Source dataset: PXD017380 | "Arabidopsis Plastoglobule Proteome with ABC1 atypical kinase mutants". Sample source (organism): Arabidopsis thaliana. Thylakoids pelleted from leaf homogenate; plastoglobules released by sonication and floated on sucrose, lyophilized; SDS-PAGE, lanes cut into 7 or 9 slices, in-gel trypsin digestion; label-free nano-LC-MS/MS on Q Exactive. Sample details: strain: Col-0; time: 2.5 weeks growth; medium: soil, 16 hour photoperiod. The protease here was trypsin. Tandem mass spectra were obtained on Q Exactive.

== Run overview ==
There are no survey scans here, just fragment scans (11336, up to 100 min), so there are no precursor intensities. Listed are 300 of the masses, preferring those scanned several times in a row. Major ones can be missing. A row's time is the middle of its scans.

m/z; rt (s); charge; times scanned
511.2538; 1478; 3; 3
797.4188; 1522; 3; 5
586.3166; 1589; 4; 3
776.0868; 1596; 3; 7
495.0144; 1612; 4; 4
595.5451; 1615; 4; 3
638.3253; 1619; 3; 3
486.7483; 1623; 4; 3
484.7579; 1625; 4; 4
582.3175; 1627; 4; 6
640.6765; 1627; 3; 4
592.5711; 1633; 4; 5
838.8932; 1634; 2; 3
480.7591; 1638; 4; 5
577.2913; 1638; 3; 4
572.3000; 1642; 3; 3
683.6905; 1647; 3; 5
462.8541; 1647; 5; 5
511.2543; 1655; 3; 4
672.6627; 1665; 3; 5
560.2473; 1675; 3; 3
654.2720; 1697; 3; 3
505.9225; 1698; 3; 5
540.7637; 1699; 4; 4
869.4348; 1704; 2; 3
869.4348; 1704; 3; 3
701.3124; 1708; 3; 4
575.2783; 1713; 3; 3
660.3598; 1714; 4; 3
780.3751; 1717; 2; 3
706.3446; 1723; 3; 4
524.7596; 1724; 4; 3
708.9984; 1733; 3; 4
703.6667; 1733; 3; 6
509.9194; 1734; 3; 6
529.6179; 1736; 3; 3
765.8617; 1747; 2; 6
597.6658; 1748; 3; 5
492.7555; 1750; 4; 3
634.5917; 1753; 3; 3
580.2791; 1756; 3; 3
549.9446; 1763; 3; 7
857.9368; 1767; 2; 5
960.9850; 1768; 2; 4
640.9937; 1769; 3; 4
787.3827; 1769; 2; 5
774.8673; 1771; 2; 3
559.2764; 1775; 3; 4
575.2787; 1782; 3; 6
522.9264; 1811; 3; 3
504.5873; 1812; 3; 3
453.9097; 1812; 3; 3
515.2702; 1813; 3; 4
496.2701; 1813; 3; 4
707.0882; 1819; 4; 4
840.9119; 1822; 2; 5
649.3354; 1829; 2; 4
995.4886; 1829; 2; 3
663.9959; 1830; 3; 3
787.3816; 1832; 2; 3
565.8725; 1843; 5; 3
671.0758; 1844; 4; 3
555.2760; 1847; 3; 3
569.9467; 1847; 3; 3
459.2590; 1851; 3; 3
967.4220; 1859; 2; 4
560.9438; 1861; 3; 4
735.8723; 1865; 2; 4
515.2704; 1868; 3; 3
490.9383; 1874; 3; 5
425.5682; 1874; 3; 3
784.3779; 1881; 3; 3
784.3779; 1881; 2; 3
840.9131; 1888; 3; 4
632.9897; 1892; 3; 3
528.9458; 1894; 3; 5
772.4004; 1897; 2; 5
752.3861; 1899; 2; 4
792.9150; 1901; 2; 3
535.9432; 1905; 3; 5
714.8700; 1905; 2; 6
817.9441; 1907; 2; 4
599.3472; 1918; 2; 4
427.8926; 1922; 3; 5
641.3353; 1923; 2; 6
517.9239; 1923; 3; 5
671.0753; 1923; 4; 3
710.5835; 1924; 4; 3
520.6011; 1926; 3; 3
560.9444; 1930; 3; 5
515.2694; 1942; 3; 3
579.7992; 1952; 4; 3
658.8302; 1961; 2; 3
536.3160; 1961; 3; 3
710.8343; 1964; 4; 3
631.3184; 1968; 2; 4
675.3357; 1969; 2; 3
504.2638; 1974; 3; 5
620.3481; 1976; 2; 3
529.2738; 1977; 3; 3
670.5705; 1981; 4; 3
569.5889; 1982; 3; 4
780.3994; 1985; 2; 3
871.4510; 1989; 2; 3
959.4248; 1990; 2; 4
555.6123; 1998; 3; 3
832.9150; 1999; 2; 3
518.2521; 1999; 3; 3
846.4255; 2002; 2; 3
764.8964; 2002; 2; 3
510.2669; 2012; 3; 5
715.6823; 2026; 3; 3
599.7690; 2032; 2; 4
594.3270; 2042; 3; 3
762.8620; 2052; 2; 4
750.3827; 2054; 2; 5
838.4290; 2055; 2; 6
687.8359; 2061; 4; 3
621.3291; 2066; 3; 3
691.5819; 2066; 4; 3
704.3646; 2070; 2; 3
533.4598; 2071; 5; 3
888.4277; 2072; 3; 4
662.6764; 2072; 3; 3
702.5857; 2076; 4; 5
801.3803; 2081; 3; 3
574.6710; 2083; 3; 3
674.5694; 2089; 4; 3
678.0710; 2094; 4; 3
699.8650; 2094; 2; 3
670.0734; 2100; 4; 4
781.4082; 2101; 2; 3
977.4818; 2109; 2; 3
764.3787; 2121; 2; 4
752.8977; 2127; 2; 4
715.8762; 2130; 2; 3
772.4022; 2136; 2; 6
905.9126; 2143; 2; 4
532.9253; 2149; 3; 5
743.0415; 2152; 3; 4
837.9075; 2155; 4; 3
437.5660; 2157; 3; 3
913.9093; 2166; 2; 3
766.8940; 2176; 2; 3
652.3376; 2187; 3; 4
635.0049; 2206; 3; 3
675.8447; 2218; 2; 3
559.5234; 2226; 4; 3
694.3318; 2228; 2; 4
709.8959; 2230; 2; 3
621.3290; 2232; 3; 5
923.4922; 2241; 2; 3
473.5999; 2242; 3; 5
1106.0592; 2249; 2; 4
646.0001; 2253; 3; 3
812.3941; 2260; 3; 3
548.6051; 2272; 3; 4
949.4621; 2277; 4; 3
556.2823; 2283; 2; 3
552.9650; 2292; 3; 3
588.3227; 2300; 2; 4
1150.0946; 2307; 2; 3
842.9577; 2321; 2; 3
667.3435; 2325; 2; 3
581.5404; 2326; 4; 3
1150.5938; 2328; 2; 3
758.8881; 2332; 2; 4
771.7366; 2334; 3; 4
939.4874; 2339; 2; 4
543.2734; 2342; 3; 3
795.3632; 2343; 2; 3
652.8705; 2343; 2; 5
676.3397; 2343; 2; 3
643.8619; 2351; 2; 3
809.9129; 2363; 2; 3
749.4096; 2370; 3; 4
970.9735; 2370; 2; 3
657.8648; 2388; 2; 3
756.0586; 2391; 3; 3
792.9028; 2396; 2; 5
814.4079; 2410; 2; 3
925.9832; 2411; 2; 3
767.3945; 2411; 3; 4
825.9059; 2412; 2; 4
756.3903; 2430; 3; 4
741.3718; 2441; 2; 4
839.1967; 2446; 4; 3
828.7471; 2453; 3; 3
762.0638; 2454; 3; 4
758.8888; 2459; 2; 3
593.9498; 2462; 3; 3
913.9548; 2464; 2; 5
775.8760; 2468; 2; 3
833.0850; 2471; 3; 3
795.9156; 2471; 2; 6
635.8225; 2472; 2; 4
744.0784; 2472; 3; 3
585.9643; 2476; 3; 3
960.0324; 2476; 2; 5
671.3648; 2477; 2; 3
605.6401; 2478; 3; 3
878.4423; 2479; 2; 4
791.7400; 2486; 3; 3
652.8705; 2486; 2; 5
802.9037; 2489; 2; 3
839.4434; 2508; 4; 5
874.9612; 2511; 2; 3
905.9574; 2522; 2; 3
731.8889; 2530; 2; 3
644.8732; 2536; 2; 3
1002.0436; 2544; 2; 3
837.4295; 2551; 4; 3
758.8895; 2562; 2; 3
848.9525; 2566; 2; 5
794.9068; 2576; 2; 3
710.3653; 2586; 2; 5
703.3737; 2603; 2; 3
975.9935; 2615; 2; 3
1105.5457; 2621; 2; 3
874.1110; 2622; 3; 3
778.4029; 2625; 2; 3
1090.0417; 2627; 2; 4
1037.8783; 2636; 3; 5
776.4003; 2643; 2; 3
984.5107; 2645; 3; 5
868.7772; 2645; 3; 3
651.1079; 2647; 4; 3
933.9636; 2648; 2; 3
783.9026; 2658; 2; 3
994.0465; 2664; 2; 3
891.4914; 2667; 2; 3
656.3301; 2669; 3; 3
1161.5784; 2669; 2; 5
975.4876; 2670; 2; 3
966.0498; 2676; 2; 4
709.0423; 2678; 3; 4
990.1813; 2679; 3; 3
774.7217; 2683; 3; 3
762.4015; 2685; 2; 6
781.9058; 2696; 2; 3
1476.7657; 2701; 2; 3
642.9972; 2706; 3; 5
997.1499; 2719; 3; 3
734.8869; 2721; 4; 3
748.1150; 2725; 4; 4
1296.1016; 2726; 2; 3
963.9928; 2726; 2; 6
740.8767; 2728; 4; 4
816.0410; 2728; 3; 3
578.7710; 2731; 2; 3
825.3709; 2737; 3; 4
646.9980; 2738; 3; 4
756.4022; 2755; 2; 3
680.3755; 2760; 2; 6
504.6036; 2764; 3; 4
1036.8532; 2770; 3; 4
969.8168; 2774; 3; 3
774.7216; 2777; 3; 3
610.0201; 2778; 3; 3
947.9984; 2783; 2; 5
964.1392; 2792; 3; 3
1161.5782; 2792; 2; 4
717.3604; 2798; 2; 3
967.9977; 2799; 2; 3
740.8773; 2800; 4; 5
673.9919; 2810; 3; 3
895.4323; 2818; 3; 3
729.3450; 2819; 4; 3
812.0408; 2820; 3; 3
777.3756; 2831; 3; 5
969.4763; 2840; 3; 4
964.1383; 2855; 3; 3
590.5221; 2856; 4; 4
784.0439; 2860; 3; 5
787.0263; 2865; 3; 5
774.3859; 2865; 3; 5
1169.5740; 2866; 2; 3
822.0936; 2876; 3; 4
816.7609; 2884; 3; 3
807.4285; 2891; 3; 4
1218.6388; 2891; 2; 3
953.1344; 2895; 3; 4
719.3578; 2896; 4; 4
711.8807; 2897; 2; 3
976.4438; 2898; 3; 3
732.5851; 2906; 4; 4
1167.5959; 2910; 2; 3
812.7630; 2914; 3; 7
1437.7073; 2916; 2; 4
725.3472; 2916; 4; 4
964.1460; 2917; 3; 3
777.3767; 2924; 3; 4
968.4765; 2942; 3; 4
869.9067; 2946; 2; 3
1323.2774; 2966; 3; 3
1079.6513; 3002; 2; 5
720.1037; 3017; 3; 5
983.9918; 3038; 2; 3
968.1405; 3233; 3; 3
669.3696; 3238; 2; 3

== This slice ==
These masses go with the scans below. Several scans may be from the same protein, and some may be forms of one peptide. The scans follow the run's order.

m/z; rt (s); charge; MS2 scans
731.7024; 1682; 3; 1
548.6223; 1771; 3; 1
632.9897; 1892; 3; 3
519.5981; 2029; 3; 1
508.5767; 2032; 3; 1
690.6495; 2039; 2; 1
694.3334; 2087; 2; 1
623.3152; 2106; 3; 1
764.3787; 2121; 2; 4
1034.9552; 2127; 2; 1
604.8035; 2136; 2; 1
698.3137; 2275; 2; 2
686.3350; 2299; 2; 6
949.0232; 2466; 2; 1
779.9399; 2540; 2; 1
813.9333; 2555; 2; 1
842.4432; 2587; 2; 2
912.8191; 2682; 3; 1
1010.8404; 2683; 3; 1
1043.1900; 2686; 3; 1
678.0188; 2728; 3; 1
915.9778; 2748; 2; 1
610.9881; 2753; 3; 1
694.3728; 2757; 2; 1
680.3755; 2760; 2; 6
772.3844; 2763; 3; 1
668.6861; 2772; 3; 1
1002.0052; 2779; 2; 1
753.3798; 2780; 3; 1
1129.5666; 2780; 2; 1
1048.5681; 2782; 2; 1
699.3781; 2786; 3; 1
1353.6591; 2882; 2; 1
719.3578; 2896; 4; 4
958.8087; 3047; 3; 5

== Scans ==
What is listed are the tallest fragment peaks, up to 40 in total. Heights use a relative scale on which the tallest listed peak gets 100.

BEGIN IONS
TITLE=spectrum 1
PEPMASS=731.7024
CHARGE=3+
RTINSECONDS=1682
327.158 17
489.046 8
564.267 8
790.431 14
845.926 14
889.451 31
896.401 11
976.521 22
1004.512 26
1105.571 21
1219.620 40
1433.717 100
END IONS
Sequences that fit: {"SVSAASSAVDVNESVTSEKPTK": "highly likely, 90%"}
Marked peaks: y7 = 790.431 | y16(2+) = 845.926 | y17(2+) = 889.451 | y9 = 976.521 | y10 = 1105.571 | y11 = 1219.620 | y13 = 1433.717

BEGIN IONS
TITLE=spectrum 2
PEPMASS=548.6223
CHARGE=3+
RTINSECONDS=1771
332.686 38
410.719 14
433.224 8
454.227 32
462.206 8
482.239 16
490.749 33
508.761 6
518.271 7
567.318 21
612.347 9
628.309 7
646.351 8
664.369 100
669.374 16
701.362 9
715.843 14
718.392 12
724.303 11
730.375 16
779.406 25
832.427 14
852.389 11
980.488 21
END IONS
Sequences that fit: {"KKYP[+15.9949]GGAFDPLGYSK": "less likely, 35%", "other": "more likely than not, 65%"}
Marked peaks: y6(2+) = 332.686 | b8(2+) = 433.224 | y4 = 454.227 | b9-17(2+) = 482.239 | b9(2+) = 490.749 | y5 = 567.318 | y6-18 = 646.351 | y6 = 664.369 | b7-17 = 701.362 | b7 = 718.392 | y7 = 779.406 | b9 = 980.488

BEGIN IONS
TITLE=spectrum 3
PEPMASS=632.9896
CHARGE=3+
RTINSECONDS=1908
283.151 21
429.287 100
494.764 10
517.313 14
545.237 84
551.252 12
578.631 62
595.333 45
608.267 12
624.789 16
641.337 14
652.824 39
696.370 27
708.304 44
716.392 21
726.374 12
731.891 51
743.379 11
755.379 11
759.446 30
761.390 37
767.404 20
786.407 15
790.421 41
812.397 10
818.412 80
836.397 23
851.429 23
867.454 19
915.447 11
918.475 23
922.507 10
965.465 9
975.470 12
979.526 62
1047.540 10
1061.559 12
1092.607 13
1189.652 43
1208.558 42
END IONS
Sequences that fit: {"YPGGAFDPLGYSKDPK[+57.0215]K": "more likely than not, 65%", "YPGGAFDPLGYSKDPKK[+57.0215]": "less likely, 5%", "other": "less likely, 30%"}
The peaks do not settle the modification site.
Marked peaks for the leading candidate: y3 = 429.287 | internal-PGGAFD = 545.237 | y10(2+) = 595.333 | b7 = 708.304 | y12(2+) = 726.374 | y6 = 759.446 | y14(2+) = 790.421 | y16(2+) = 867.454 | y7 = 922.507 | b10 = 975.470 | y8 = 979.526 | y9 = 1092.607 | y10 = 1189.652

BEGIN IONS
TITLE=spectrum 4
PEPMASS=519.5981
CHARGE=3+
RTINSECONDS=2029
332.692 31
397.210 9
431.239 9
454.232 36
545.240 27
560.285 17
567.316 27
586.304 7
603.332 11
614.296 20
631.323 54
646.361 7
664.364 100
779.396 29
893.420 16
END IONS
Sequences that fit: {"[+57.0215]-KYPGGAFDPLGYSK": "about even, 50%", "K[+57.0215]YPGGAFDPLGYSK": "less likely, 25%", "other": "less likely, 25%"}
The peaks do not settle the modification site.
Marked peaks for the leading candidate: y6(2+) = 332.692 | y3 = 397.210 | y4 = 454.232 | internal-PGGAFD = 545.240 | b5 = 560.285 | y5 = 567.316 | a6 = 603.332 | b6-17 = 614.296 | b6 = 631.323 | y6-18 = 646.361 | y6 = 664.364 | y7 = 779.396 | b8 = 893.420

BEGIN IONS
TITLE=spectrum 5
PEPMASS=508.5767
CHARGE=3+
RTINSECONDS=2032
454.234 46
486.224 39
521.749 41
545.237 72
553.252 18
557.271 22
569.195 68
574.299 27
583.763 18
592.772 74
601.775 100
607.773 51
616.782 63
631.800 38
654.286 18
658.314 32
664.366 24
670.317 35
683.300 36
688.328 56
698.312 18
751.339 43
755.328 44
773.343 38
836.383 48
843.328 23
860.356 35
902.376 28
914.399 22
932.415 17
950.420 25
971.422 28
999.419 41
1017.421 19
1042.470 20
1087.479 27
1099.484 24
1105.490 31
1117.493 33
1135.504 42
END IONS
Sequences that fit: {"KYPGGAFDPLGYSK with an aluminium ion in place of three protons (+23.958 Da); the site is not settled": "about even, 40%", "other": "about even, 60%"}
Marked peaks: y4 = 454.234 | b6-17 = 557.271 | internal-PGGAFD[+23.9581] = 569.195 | b6 = 574.299 | y12-18(2+) = 607.773 | y12(2+) = 616.782 | y6 = 664.366 | y13(2+) = 698.312 | b8-17 = 843.328 | b8 = 860.356 | y8-18 = 932.415 | y8 = 950.420 | y11-18 = 1117.493 | y11 = 1135.504

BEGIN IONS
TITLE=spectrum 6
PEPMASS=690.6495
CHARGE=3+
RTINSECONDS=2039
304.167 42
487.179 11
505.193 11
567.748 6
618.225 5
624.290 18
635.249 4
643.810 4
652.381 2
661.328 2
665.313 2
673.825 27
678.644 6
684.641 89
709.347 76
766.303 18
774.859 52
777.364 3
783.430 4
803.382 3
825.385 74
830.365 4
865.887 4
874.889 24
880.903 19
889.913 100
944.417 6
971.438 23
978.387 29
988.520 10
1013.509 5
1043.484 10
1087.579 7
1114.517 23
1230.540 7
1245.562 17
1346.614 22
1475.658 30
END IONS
Sequences that fit: {"QYETMAVLRPDMSEDER": "almost certain, 99%"}
Marked peaks: y2 = 304.167 | b4-17 = 505.193 | y9(2+) = 567.748 | y5-17 = 618.225 | y10(2+) = 624.290 | b5-18 = 635.249 | b11-18(2+) = 643.810 | y11-17(2+) = 665.313 | y11(2+) = 673.825 | prec-18(3+) = 684.641 | y12(2+) = 709.347 | y6 = 766.303 | y13(2+) = 774.859 | y14(2+) = 825.385 | b15-18(2+) = 874.889 | y15-18(2+) = 880.903 | y15(2+) = 889.913 | y16(2+) = 971.438 | y8 = 978.387 | y10-17 = 1230.540 | y11 = 1346.614

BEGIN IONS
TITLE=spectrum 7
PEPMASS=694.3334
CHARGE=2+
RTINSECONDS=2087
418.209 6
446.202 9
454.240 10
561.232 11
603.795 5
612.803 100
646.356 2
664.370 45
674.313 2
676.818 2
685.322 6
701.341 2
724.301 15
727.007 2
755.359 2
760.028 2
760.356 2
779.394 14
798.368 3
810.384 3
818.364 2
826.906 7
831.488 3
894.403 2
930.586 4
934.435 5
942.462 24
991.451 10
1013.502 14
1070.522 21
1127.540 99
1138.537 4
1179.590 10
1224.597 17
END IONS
Sequences that fit: unassigned

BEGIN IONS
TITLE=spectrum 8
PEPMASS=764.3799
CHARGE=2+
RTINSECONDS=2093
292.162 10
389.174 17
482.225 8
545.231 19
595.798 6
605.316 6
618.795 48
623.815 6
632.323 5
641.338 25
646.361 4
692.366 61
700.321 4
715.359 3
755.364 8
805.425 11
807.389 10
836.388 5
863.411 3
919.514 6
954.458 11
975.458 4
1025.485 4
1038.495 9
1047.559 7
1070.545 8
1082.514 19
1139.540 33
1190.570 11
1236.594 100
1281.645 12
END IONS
Sequences that fit: {"KYPGGAFDPLGYS[+27.9949]K": "highly likely, 85%", "other": "less likely, 15%"}
Marked peaks: b2 = 292.162 | y4 = 482.225 | y12(2+) = 618.795 | y6 = 692.366 | y13(2+) = 700.321 | prec-18(2+) = 755.364 | y7 = 807.389 | b8 = 836.388 | y8 = 954.458 | y9 = 1025.485 | y10 = 1082.514 | y11 = 1139.540 | y12 = 1236.594

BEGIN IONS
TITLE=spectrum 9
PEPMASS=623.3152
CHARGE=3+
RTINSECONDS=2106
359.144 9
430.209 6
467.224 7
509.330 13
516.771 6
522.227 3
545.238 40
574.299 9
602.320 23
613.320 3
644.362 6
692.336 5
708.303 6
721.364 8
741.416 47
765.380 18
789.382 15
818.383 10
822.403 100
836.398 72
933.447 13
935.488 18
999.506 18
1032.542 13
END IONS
Sequences that fit: {"KYPGGAFDPLGYSK[+27.9949]DPK": "less likely, 35%", "other": "more likely than not, 65%"}
Marked peaks: internal-PGGAF = 430.209 | b9(2+) = 467.224 | y9(2+) = 516.771 | internal-PGGAFD = 545.238 | b6 = 574.299 | y5 = 602.320 | b7 = 721.364 | y6 = 765.380 | b8-18 = 818.383 | y7 = 822.403 | b8 = 836.398 | b9 = 933.447 | y8 = 935.488 | y9 = 1032.542

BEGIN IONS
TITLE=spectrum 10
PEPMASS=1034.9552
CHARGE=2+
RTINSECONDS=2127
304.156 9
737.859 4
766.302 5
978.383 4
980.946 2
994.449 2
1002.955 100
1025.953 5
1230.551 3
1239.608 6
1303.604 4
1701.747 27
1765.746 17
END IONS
Sequences that fit: {"[-17.0265]-QYETM[+15.9949]AVLRPDMSEDER": "about even, 60%", "other": "about even, 40%"}
Marked peaks: y2 = 304.156 | y6 = 766.302 | y8 = 978.383 | prec-64(2+) = 1002.955 | prec-18(2+) = 1025.953 | y10-17 = 1230.551 | b11-64 = 1239.608 | b11 = 1303.604 | b15-64 = 1701.747 | b15 = 1765.746

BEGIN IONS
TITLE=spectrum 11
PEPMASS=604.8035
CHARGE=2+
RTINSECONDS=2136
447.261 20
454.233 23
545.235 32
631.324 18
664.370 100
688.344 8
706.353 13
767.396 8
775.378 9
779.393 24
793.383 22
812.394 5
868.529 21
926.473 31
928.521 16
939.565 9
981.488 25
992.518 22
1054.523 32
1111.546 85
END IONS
Sequences that fit: {"PGGAFDPLGYSK": "almost certain, 99%"}
Marked peaks: y4 = 454.233 | b6 = 545.235 | y6 = 664.370 | y7 = 779.393 | b9 = 812.394 | y8 = 926.473 | y10 = 1054.523 | y11 = 1111.546

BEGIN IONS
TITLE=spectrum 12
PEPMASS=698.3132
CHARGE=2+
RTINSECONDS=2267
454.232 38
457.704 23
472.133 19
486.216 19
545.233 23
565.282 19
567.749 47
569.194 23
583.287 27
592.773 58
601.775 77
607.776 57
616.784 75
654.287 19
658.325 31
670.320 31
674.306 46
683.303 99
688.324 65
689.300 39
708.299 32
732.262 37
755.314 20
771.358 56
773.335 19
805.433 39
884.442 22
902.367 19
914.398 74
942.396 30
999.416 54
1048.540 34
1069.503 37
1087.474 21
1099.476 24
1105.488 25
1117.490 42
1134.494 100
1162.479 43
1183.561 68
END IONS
Sequences that fit: not identified

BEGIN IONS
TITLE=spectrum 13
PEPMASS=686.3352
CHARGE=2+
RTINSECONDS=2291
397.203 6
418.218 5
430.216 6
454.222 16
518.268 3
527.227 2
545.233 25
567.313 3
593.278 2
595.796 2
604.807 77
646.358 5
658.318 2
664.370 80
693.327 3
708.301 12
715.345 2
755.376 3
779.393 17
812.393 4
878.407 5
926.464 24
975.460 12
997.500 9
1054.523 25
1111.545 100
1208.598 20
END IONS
Relative to scan 11, the neutral mass is about 163.06 Da heavier. Recurring here: scan 11's y6, y7, y8, y10 and y11. Shifted by that mass: that scan's b6 to 708.301 (b7 here), b9 to 975.460 (b10 here).
Sequences that fit: {"YPGGAFDPLGYSK": "almost certain, 99%"}
Marked peaks: y3 = 397.203 | internal-PGGAFD = 545.233 | y5 = 567.313 | b6 = 593.278 | y12-18(2+) = 595.796 | y12(2+) = 604.807 | y6-18 = 646.358 | y6 = 664.370 | b7 = 708.301 | y7 = 779.393 | y8 = 926.464 | b10 = 975.460 | y9 = 997.500 | y10 = 1054.523 | y11 = 1111.545 | y12 = 1208.598

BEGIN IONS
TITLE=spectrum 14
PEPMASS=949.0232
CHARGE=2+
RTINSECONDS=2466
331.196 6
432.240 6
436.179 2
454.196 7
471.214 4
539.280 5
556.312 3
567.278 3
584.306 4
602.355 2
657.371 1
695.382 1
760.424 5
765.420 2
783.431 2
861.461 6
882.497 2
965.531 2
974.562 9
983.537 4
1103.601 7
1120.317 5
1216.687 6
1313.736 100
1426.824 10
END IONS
Sequences that fit: {"GLANDLPLELTGTAVTPSK": "almost certain, 99%"}
Marked peaks: y3 = 331.196 | y4 = 432.240 | b5-17 = 454.196 | b5 = 471.214 | a6 = 556.312 | b6-17 = 567.278 | b6 = 584.306 | y6 = 602.355 | y13(2+) = 657.371 | y8 = 760.424 | y9 = 861.461 | y10 = 974.562 | y11 = 1103.601 | y12 = 1216.687 | y13 = 1313.736 | y14 = 1426.824

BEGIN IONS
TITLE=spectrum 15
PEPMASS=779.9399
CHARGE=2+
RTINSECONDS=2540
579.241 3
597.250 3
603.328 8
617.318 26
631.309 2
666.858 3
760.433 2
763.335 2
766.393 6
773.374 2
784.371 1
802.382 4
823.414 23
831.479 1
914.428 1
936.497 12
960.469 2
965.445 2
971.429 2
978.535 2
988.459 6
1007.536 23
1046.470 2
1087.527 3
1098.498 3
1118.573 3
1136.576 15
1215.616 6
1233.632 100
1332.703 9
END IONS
Sequences that fit: {"ILVPEALGYGNWVK": "almost certain, 99%"}
Marked peaks: y5 = 603.328 | y11(2+) = 617.318 | internal-PEALGY = 631.309 | y12(2+) = 666.858 | y6 = 766.393 | y7 = 823.414 | y8 = 936.497 | y9 = 1007.536 | y10-18 = 1118.573 | y10 = 1136.576 | y11-18 = 1215.616 | y11 = 1233.632 | y12 = 1332.703

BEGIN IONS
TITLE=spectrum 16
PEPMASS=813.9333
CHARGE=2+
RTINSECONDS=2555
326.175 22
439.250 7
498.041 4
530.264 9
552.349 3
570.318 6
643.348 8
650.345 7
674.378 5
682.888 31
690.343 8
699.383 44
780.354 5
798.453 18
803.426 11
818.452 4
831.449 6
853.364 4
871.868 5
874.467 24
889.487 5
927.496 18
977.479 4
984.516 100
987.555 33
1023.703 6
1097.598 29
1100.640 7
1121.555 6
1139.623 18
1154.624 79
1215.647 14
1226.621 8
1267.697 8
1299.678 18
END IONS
Sequences that fit: {"FDPLGLGEVPANLER": "almost certain, 99%"}
Marked peaks: internal-DPL = 326.175 | b5 = 530.264 | b6 = 643.348 | y13(2+) = 682.888 | y6 = 699.383 | y7 = 798.453 | y8 = 927.496 | y9 = 984.516 | y10 = 1097.598 | y11 = 1154.624 | y12 = 1267.697

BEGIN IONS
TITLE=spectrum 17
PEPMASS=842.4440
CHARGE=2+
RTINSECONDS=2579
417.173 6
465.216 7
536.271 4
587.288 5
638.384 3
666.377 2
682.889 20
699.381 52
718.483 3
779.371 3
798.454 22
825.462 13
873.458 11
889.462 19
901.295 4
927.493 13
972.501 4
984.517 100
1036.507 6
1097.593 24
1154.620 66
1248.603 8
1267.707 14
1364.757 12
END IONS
Compared with scan 16, this peptide measures about 57.02 Da heavier. Recurring here: scan 16's y6, y7, y8, y9, y10, y11, y12 and y13(2+). Moved by the same mass: scan 16's b5 to 587.288 (b6 here).
Sequences that fit: {"GFDPLGLGEVPANLER": "almost certain, 99%"}
Marked peaks: b4 = 417.173 | b6 = 587.288 | y13(2+) = 682.889 | y6 = 699.381 | y7 = 798.454 | y8 = 927.493 | y9 = 984.517 | y10 = 1097.593 | y11 = 1154.620 | y12 = 1267.707 | y13 = 1364.757

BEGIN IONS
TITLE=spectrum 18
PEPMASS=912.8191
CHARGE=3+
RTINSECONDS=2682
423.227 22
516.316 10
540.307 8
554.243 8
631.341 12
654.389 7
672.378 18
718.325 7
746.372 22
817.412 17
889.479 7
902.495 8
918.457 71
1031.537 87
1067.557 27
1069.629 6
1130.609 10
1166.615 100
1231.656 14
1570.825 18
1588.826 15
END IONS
Sequences that fit: {"TYFTKPESIVPLETVLTADDDIIR": "highly likely, 90%"}
Marked peaks: y4 = 516.316 | internal-PLETV = 540.307 | y5 = 631.341 | y6 = 746.372 | y7 = 817.412 | y8 = 918.457 | y9 = 1031.537 | b9 = 1067.557 | y10 = 1130.609 | b10 = 1166.615 | y11 = 1231.656 | y14 = 1570.825 | b14-18 = 1588.826

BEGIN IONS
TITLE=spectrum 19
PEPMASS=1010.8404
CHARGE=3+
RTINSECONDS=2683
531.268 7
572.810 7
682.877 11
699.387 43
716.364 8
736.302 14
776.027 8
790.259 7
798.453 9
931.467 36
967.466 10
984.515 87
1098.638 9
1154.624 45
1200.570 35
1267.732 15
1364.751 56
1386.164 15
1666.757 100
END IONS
Compared with scan 17, the neutral mass is about 1346.63 Da heavier. The peaks in common include that scan's y6, y7, y9, y11, y13 and y13(2+).
Sequences that fit: {"RPAYLDGSAPGDFGFDPLGLGEVPANLER": "highly likely, 90%"}
Marked peaks: y13(2+) = 682.877 | y6 = 699.387 | b6 = 716.364 | y7 = 798.453 | b9 = 931.467 | b19(2+) = 967.466 | y9 = 984.515 | y11 = 1154.624 | b12 = 1200.570 | y13 = 1364.751 | b16 = 1666.757

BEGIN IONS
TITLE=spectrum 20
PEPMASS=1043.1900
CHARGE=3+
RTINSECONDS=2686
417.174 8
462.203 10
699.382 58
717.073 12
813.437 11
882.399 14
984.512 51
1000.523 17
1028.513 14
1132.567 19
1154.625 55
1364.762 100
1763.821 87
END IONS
Against scan 19, this peptide measures about 97.05 Da heavier. The peaks in common include scan 19's y6, y9, y11 and y13. Shifted by that mass: that scan's b9 to 1028.513 (b10 here), b16 to 1763.821 (b17 here).
Sequences that fit: {"PRPAYLDGSAPGDFGFDPLGLGEVPANLER": "about even, 60%", "other": "about even, 40%"}
Marked peaks: y6 = 699.382 | b7 = 813.437 | b17(2+) = 882.399 | y9 = 984.512 | a10 = 1000.523 | b10 = 1028.513 | y11 = 1154.625 | y13 = 1364.762 | b17 = 1763.821

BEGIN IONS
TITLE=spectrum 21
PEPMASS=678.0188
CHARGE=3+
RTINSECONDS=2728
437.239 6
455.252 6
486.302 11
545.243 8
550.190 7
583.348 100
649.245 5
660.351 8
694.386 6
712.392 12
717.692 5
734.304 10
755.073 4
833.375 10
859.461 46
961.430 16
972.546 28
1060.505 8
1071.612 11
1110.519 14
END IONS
Sequences that fit: {"ALDSEW[+31.9898]VQVIFEPPEIK": "more likely than not, 80%", "other": "less likely, 20%"}
Marked peaks: internal-PPEI = 437.239 | y5 = 583.348 | y6-18 = 694.386 | y6 = 712.392 | b6 = 734.304 | b7 = 833.375 | y7 = 859.461 | b8 = 961.430 | y8 = 972.546 | b9 = 1060.505 | y9 = 1071.612

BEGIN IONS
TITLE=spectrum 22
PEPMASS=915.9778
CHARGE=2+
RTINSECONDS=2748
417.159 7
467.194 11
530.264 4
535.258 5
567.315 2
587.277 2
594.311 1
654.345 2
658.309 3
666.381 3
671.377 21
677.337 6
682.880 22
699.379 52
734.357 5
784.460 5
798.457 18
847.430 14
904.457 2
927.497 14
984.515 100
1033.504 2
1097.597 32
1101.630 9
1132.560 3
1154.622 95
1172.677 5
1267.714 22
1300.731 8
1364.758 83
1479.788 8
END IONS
Against scan 17, this peptide measures about 147.07 Da heavier. Recurring here: scan 17's y7, y8, y9, y10, y11, y12, y13 and y13(2+). Moved by the same mass: that scan's b6 to 734.357 (b7 here).
Sequences that fit: {"FGFDPLGLGEVPANLER": "almost certain, 99%"}
Marked peaks: b4 = 467.194 | internal-PLGLGE = 567.315 | b6 = 677.337 | y13(2+) = 682.880 | y6 = 699.379 | b7 = 734.357 | y7 = 798.457 | b8 = 847.430 | b9 = 904.457 | y8 = 927.497 | y9 = 984.515 | b10 = 1033.504 | y10 = 1097.597 | b11 = 1132.560 | y11 = 1154.622 | y12 = 1267.714 | y13 = 1364.758 | y14 = 1479.788

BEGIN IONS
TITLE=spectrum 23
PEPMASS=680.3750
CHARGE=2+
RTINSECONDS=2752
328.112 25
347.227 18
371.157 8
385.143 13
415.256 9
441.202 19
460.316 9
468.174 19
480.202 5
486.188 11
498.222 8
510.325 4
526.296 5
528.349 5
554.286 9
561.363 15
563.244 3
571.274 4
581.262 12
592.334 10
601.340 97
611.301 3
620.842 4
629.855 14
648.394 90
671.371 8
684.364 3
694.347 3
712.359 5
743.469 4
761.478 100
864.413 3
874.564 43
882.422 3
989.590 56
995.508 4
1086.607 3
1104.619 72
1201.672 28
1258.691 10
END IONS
Sequences that fit: {"TGPDDLISTLLSK": "almost certain, 99%"}
Marked peaks: y3 = 347.227 | b4 = 371.157 | internal-LIST = 415.256 | internal-PDDL = 441.202 | y4 = 460.316 | b5-18 = 468.174 | b5 = 486.188 | internal-PDDLI = 554.286 | y5 = 561.363 | b6-18 = 581.262 | y11-18(2+) = 592.334 | y11(2+) = 601.340 | y12-18(2+) = 620.842 | y12(2+) = 629.855 | y6 = 648.394 | prec-18(2+) = 671.371 | b7-18 = 694.347 | b7 = 712.359 | y7-18 = 743.469 | y7 = 761.478 | y8 = 874.564 | b9-18 = 882.422 | y9 = 989.590 | b10-18 = 995.508 | y10-18 = 1086.607 | y10 = 1104.619 | y11 = 1201.672 | y12 = 1258.691

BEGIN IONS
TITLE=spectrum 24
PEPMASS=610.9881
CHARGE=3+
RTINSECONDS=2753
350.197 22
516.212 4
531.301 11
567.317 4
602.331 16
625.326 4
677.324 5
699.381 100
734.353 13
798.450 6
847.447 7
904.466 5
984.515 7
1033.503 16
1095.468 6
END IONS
Same neutral mass as scan 22, in a different charge state and at about the same time. Recurring here: that scan's b6, b7, b8, b9, b10, y6, y7 and y9.
Sequences that fit: {"FGFDPLGLGEVPANLER": "highly likely, 90%"}
Marked peaks: y6(2+) = 350.197 | internal-PLGLGE = 567.317 | y5 = 602.331 | b6 = 677.324 | y6 = 699.381 | b7 = 734.353 | y7 = 798.450 | b8 = 847.447 | b9 = 904.466 | y9 = 984.515 | b10 = 1033.503

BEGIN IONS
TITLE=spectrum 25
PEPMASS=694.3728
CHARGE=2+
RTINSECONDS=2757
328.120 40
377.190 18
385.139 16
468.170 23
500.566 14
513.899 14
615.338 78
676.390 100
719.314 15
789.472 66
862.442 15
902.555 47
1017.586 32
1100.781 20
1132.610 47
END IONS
Sequences that fit: {"TGPDDLIS[+27.9949]TLLSK": "less likely, 35%", "TGPDDLISTLLS[+27.9949]K": "less likely, 35%", "TGPDDLIST[+27.9949]LLSK": "less likely, 15%"}
The peaks do not settle the modification site.
Marked peaks for the leading candidate: internal-GPDD = 385.139 | b5-18 = 468.170 | y11(2+) = 615.338 | y6 = 676.390 | y7 = 789.472 | y8 = 902.555 | y9 = 1017.586 | y10 = 1132.610

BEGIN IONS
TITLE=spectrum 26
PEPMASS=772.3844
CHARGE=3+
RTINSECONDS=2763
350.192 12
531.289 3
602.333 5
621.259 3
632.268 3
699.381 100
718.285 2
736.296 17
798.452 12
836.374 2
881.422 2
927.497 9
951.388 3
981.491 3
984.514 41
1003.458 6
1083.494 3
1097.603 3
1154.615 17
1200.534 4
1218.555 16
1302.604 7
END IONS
Compared with scan 24, the neutral mass is about 484.19 Da heavier. The peaks in common include that scan's y5, y6, y6(2+), y7 and y9. Shifted by that mass: that scan's b7 to 1218.555 (b13 here).
Sequences that fit: {"GSAPGDFGFDPLGLGEVPANLER": "almost certain, 99%"}
Marked peaks: y6(2+) = 350.192 | y4 = 531.289 | y5 = 602.333 | b7 = 632.268 | y6 = 699.381 | y7 = 798.452 | b9 = 836.374 | y8 = 927.497 | b10 = 951.388 | y9 = 984.514 | y10 = 1097.603 | y11 = 1154.615 | b13-18 = 1200.534 | b13 = 1218.555

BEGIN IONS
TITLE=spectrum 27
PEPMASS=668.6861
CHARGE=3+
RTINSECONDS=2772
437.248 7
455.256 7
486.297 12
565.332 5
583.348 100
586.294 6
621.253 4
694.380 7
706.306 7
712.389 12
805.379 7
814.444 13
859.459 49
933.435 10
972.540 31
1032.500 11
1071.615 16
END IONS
Sequences that fit: {"ALDSEW[+3.9949]VQVIFEPPEIK": "more likely than not, 80%", "other": "less likely, 20%"}
Marked peaks: y4 = 486.297 | y5-18 = 565.332 | y5 = 583.348 | y6-18 = 694.380 | b6 = 706.306 | y6 = 712.389 | b7 = 805.379 | y7 = 859.459 | b8 = 933.435 | y8 = 972.540 | b9 = 1032.500 | y9 = 1071.615

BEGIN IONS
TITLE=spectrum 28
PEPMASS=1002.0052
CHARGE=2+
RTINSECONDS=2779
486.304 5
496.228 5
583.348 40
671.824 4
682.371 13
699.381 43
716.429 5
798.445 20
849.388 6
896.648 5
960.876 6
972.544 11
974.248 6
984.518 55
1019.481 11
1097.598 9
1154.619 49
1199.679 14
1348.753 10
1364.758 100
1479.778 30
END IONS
Relative to scan 24, this peptide measures about 172.05 Da heavier. Recurring here: that scan's y6, y7 and y9. Moved by the same mass: scan 24's b6 to 849.388 (b8 here), b8 to 1019.481 (b10 here).
Sequences that fit: {"GDFGFDPLGLGEVPANLER": "highly likely, 90%"}
Marked peaks: y6 = 699.381 | y7 = 798.445 | b8 = 849.388 | y9 = 984.518 | b10 = 1019.481 | y10 = 1097.598 | y11 = 1154.619 | y13 = 1364.758 | y14 = 1479.778

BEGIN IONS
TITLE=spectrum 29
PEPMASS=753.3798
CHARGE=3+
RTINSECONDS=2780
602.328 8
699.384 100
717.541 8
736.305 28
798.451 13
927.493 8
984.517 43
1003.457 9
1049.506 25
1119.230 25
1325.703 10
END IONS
Against scan 26, the neutral mass is about 57.01 Da lighter. The peaks in common include scan 26's y5, y6, y7, y8 and y9.
Sequences that fit: {"SAPGDFGFDPLGLGEVPANLER": "about even, 60%", "other": "about even, 40%"}
Marked peaks: y5 = 602.328 | y6 = 699.384 | y7 = 798.451 | y8 = 927.493 | y9 = 984.517

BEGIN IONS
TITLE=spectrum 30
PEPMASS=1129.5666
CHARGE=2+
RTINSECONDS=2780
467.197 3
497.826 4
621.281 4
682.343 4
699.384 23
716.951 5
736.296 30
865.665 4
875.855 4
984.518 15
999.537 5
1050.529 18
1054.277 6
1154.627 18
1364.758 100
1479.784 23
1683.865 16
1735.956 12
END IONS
Compared with scan 26, this peptide measures about 57.01 Da lighter. Recurring here: that scan's y6, y9 and y11.
Sequences that fit: {"SAPGDFGFDPLGLGEVPANLER": "highly likely, 90%"}
Marked peaks: internal-DFGF = 467.197 | y6 = 699.384 | y9 = 984.518 | y20(2+) = 1050.529 | y11 = 1154.627 | y13 = 1364.758 | y14 = 1479.784 | y16 = 1683.865

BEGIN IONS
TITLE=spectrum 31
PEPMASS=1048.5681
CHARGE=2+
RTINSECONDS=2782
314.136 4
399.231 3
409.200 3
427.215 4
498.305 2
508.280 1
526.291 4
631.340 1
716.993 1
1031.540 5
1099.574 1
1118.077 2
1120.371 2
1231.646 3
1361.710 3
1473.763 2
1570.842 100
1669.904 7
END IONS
Compared with scan 18, the neutral mass is about 640.31 Da lighter. Shared peaks include scan 18's y5, y9, y11 and y14. Shifted by that mass: scan 18's b10 to 526.291 (b5 here).
Sequences that fit: {"PESIVPLETVLTADDDIIR": "highly likely, 90%"}
Marked peaks: b3 = 314.136 | b4 = 427.215 | y4-18 = 498.305 | b5-18 = 508.280 | b5 = 526.291 | y5 = 631.340 | y9 = 1031.540 | y11 = 1231.646 | y13 = 1473.763 | y14 = 1570.842 | y15 = 1669.904

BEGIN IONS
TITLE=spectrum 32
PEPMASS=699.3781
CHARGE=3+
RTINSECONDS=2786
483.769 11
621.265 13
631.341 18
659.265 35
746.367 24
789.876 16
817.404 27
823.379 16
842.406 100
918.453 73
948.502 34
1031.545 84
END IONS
Against scan 18, the neutral mass is about 640.32 Da lighter. Recurring here: scan 18's y5, y6, y7, y8 and y9.
Sequences that fit: {"PESIVPLETVLTADDDIIR": "highly likely, 90%"}
Marked peaks: y5 = 631.341 | y6 = 746.367 | y7 = 817.404 | y8 = 918.453 | b9-18 = 948.502 | y9 = 1031.545

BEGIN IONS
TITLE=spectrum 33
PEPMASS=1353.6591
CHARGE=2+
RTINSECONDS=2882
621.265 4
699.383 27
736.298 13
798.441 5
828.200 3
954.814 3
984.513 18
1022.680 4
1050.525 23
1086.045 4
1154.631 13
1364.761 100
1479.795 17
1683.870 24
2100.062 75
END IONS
Against scan 19, the neutral mass is about 324.20 Da lighter. Shared peaks include scan 19's y6, y7, y9, y11 and y13.
Sequences that fit: {"YLDGSAPGDFGFDPLGLGEVPANLER": "highly likely, 90%"}
Marked peaks: internal-PGDFGF = 621.265 | y6 = 699.383 | y7 = 798.441 | y9 = 984.513 | y20(2+) = 1050.525 | y21(2+) = 1086.045 | y11 = 1154.631 | y13 = 1364.761 | y14 = 1479.795 | y16 = 1683.870 | y20 = 2100.062

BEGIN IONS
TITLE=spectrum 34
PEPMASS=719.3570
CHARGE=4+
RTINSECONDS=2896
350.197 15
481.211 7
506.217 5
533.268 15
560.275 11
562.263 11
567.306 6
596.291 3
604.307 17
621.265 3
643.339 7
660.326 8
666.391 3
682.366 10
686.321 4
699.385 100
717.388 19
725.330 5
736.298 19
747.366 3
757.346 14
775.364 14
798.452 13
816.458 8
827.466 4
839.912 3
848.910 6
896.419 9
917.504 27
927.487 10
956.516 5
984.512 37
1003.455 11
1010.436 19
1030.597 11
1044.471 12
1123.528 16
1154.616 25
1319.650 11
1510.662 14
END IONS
Against scan 19, the neutral mass is about 156.10 Da lighter. The peaks in common include scan 19's y6, y7, y9 and y11. Shifted by that mass: that scan's b6 to 560.275 (b5 here), b9 to 775.364 (b8 here), b12 to 1044.471 (b11 here), b16 to 1510.662 (b15 here).
Sequences that fit: {"PAYLDGSAPGDFGFDPLGLGEVPANLER": "highly likely, 90%"}
Marked peaks: y6(2+) = 350.197 | b5 = 560.275 | y6-17 = 682.366 | b7-18 = 686.321 | y6 = 699.385 | b8-18 = 757.346 | b8 = 775.364 | y7 = 798.452 | y8 = 927.487 | y9 = 984.512 | b11 = 1044.471 | y11 = 1154.616 | b15 = 1510.662

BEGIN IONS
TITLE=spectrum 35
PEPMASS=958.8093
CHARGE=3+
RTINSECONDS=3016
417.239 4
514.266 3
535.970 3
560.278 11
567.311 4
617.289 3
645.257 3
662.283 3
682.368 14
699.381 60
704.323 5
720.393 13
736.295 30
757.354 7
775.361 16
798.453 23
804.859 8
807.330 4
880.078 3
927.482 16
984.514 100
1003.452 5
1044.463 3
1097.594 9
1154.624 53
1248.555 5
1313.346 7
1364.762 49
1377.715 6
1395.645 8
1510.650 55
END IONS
Same neutral mass as scan 34, at another charge, but 2 min later. Shared peaks include that scan's b8, b11, b15, y6, y7, y8, y9 and y11.
Sequences that fit: {"PAYLDGSAPGDFGFDPLGLGEVPANLER": "almost certain, 99%"}
Marked peaks: y3 = 417.239 | y4-17 = 514.266 | b5 = 560.278 | internal-PLGLGE = 567.311 | b6 = 617.289 | y6 = 699.381 | b7 = 704.323 | b8-18 = 757.354 | b8 = 775.361 | y7 = 798.453 | y8 = 927.482 | y9 = 984.514 | b11 = 1044.463 | y10 = 1097.594 | y11 = 1154.624 | b13 = 1248.555 | y13 = 1364.762 | b14 = 1395.645 | b15 = 1510.650

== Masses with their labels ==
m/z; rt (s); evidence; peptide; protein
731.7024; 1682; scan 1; SVSAASSAVDVNESVTSEKPTK; ISPF
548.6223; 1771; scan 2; KKYP[+15.9949]GGAFDPLGYSK (only a guess); LHCA1, if the peptide is right
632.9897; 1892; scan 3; YPGGAFDPLGYSKDPK[+57.0215]K (uncertain); LHCA1, if the peptide is right
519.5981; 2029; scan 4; [+57.0215]-KYPGGAFDPLGYSK (uncertain); LHCA1, if the peptide is right
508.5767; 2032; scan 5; KYPGGAFDPLGYSK and an aluminium ion in place of three protons (+23.958 Da), position not fixed by the fragments (only a guess); LHCA1, if the peptide is right
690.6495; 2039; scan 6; QYETMAVLRPDMSEDER; RPS6
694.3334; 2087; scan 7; unlabelled; -
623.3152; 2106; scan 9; KYPGGAFDPLGYSK[+27.9949]DPK (only a guess); LHCA1, if the peptide is right
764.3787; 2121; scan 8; KYPGGAFDPLGYS[+27.9949]K; LHCA1
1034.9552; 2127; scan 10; [-17.0265]-QYETM[+15.9949]AVLRPDMSEDER (uncertain); RPS6, if the peptide is right
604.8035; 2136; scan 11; PGGAFDPLGYSK; LHCA1
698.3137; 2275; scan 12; unlabelled; -
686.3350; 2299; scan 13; YPGGAFDPLGYSK; LHCA1
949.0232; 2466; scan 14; GLANDLPLELTGTAVTPSK; AOC3
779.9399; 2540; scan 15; ILVPEALGYGNWVK; LHCA1
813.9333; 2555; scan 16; FDPLGLGEVPANLER; LHCA1
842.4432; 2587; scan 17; GFDPLGLGEVPANLER; LHCA1
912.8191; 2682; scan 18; TYFTKPESIVPLETVLTADDDIIR; RPS6
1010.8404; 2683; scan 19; RPAYLDGSAPGDFGFDPLGLGEVPANLER; LHCA1
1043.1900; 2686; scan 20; PRPAYLDGSAPGDFGFDPLGLGEVPANLER (uncertain); LHCA1, if the peptide is right
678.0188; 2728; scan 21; ALDSEW[+31.9898]VQVIFEPPEIK (uncertain); PAP8, if the peptide is right
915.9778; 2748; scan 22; FGFDPLGLGEVPANLER; LHCA1
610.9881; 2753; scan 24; FGFDPLGLGEVPANLER; LHCA1
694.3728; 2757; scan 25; TGPDDLIS[+27.9949]TLLSK (site uncertain); PAP8
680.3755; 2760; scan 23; TGPDDLISTLLSK; PAP8
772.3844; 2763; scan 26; GSAPGDFGFDPLGLGEVPANLER; LHCA1
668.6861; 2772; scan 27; ALDSEW[+3.9949]VQVIFEPPEIK (uncertain); PAP8, if the peptide is right
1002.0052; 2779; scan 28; GDFGFDPLGLGEVPANLER; LHCA1
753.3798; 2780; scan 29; SAPGDFGFDPLGLGEVPANLER (uncertain); LHCA1, if the peptide is right
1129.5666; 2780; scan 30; SAPGDFGFDPLGLGEVPANLER; LHCA1
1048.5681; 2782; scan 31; PESIVPLETVLTADDDIIR; RPS6
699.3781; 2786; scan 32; PESIVPLETVLTADDDIIR; RPS6
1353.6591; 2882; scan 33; YLDGSAPGDFGFDPLGLGEVPANLER; LHCA1
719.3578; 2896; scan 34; PAYLDGSAPGDFGFDPLGLGEVPANLER; LHCA1
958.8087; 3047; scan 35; PAYLDGSAPGDFGFDPLGLGEVPANLER; LHCA1

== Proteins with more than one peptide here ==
- Scans 6, 18, 31 and 32: 3 peptides of Small ribosomal subunit protein bS6c (RPS6, Q8VY91). These scans cover residues 102-118 and 172-195 of its 207 residues. Scan 10 may belong here too.
- Scans 8, 11, 13, 15, 16, 17, 19, 22, 24, 26, 28, 30, 33, 34 and 35: 13 peptides of Chlorophyll a-b binding protein 6, chloroplastic (LHCA1, Q01667). These scans cover residues 54-82, 101-114 and 166-179 of its 241 residues. Scans 2, 3, 4, 5, 9, 20 and 29 may belong here too.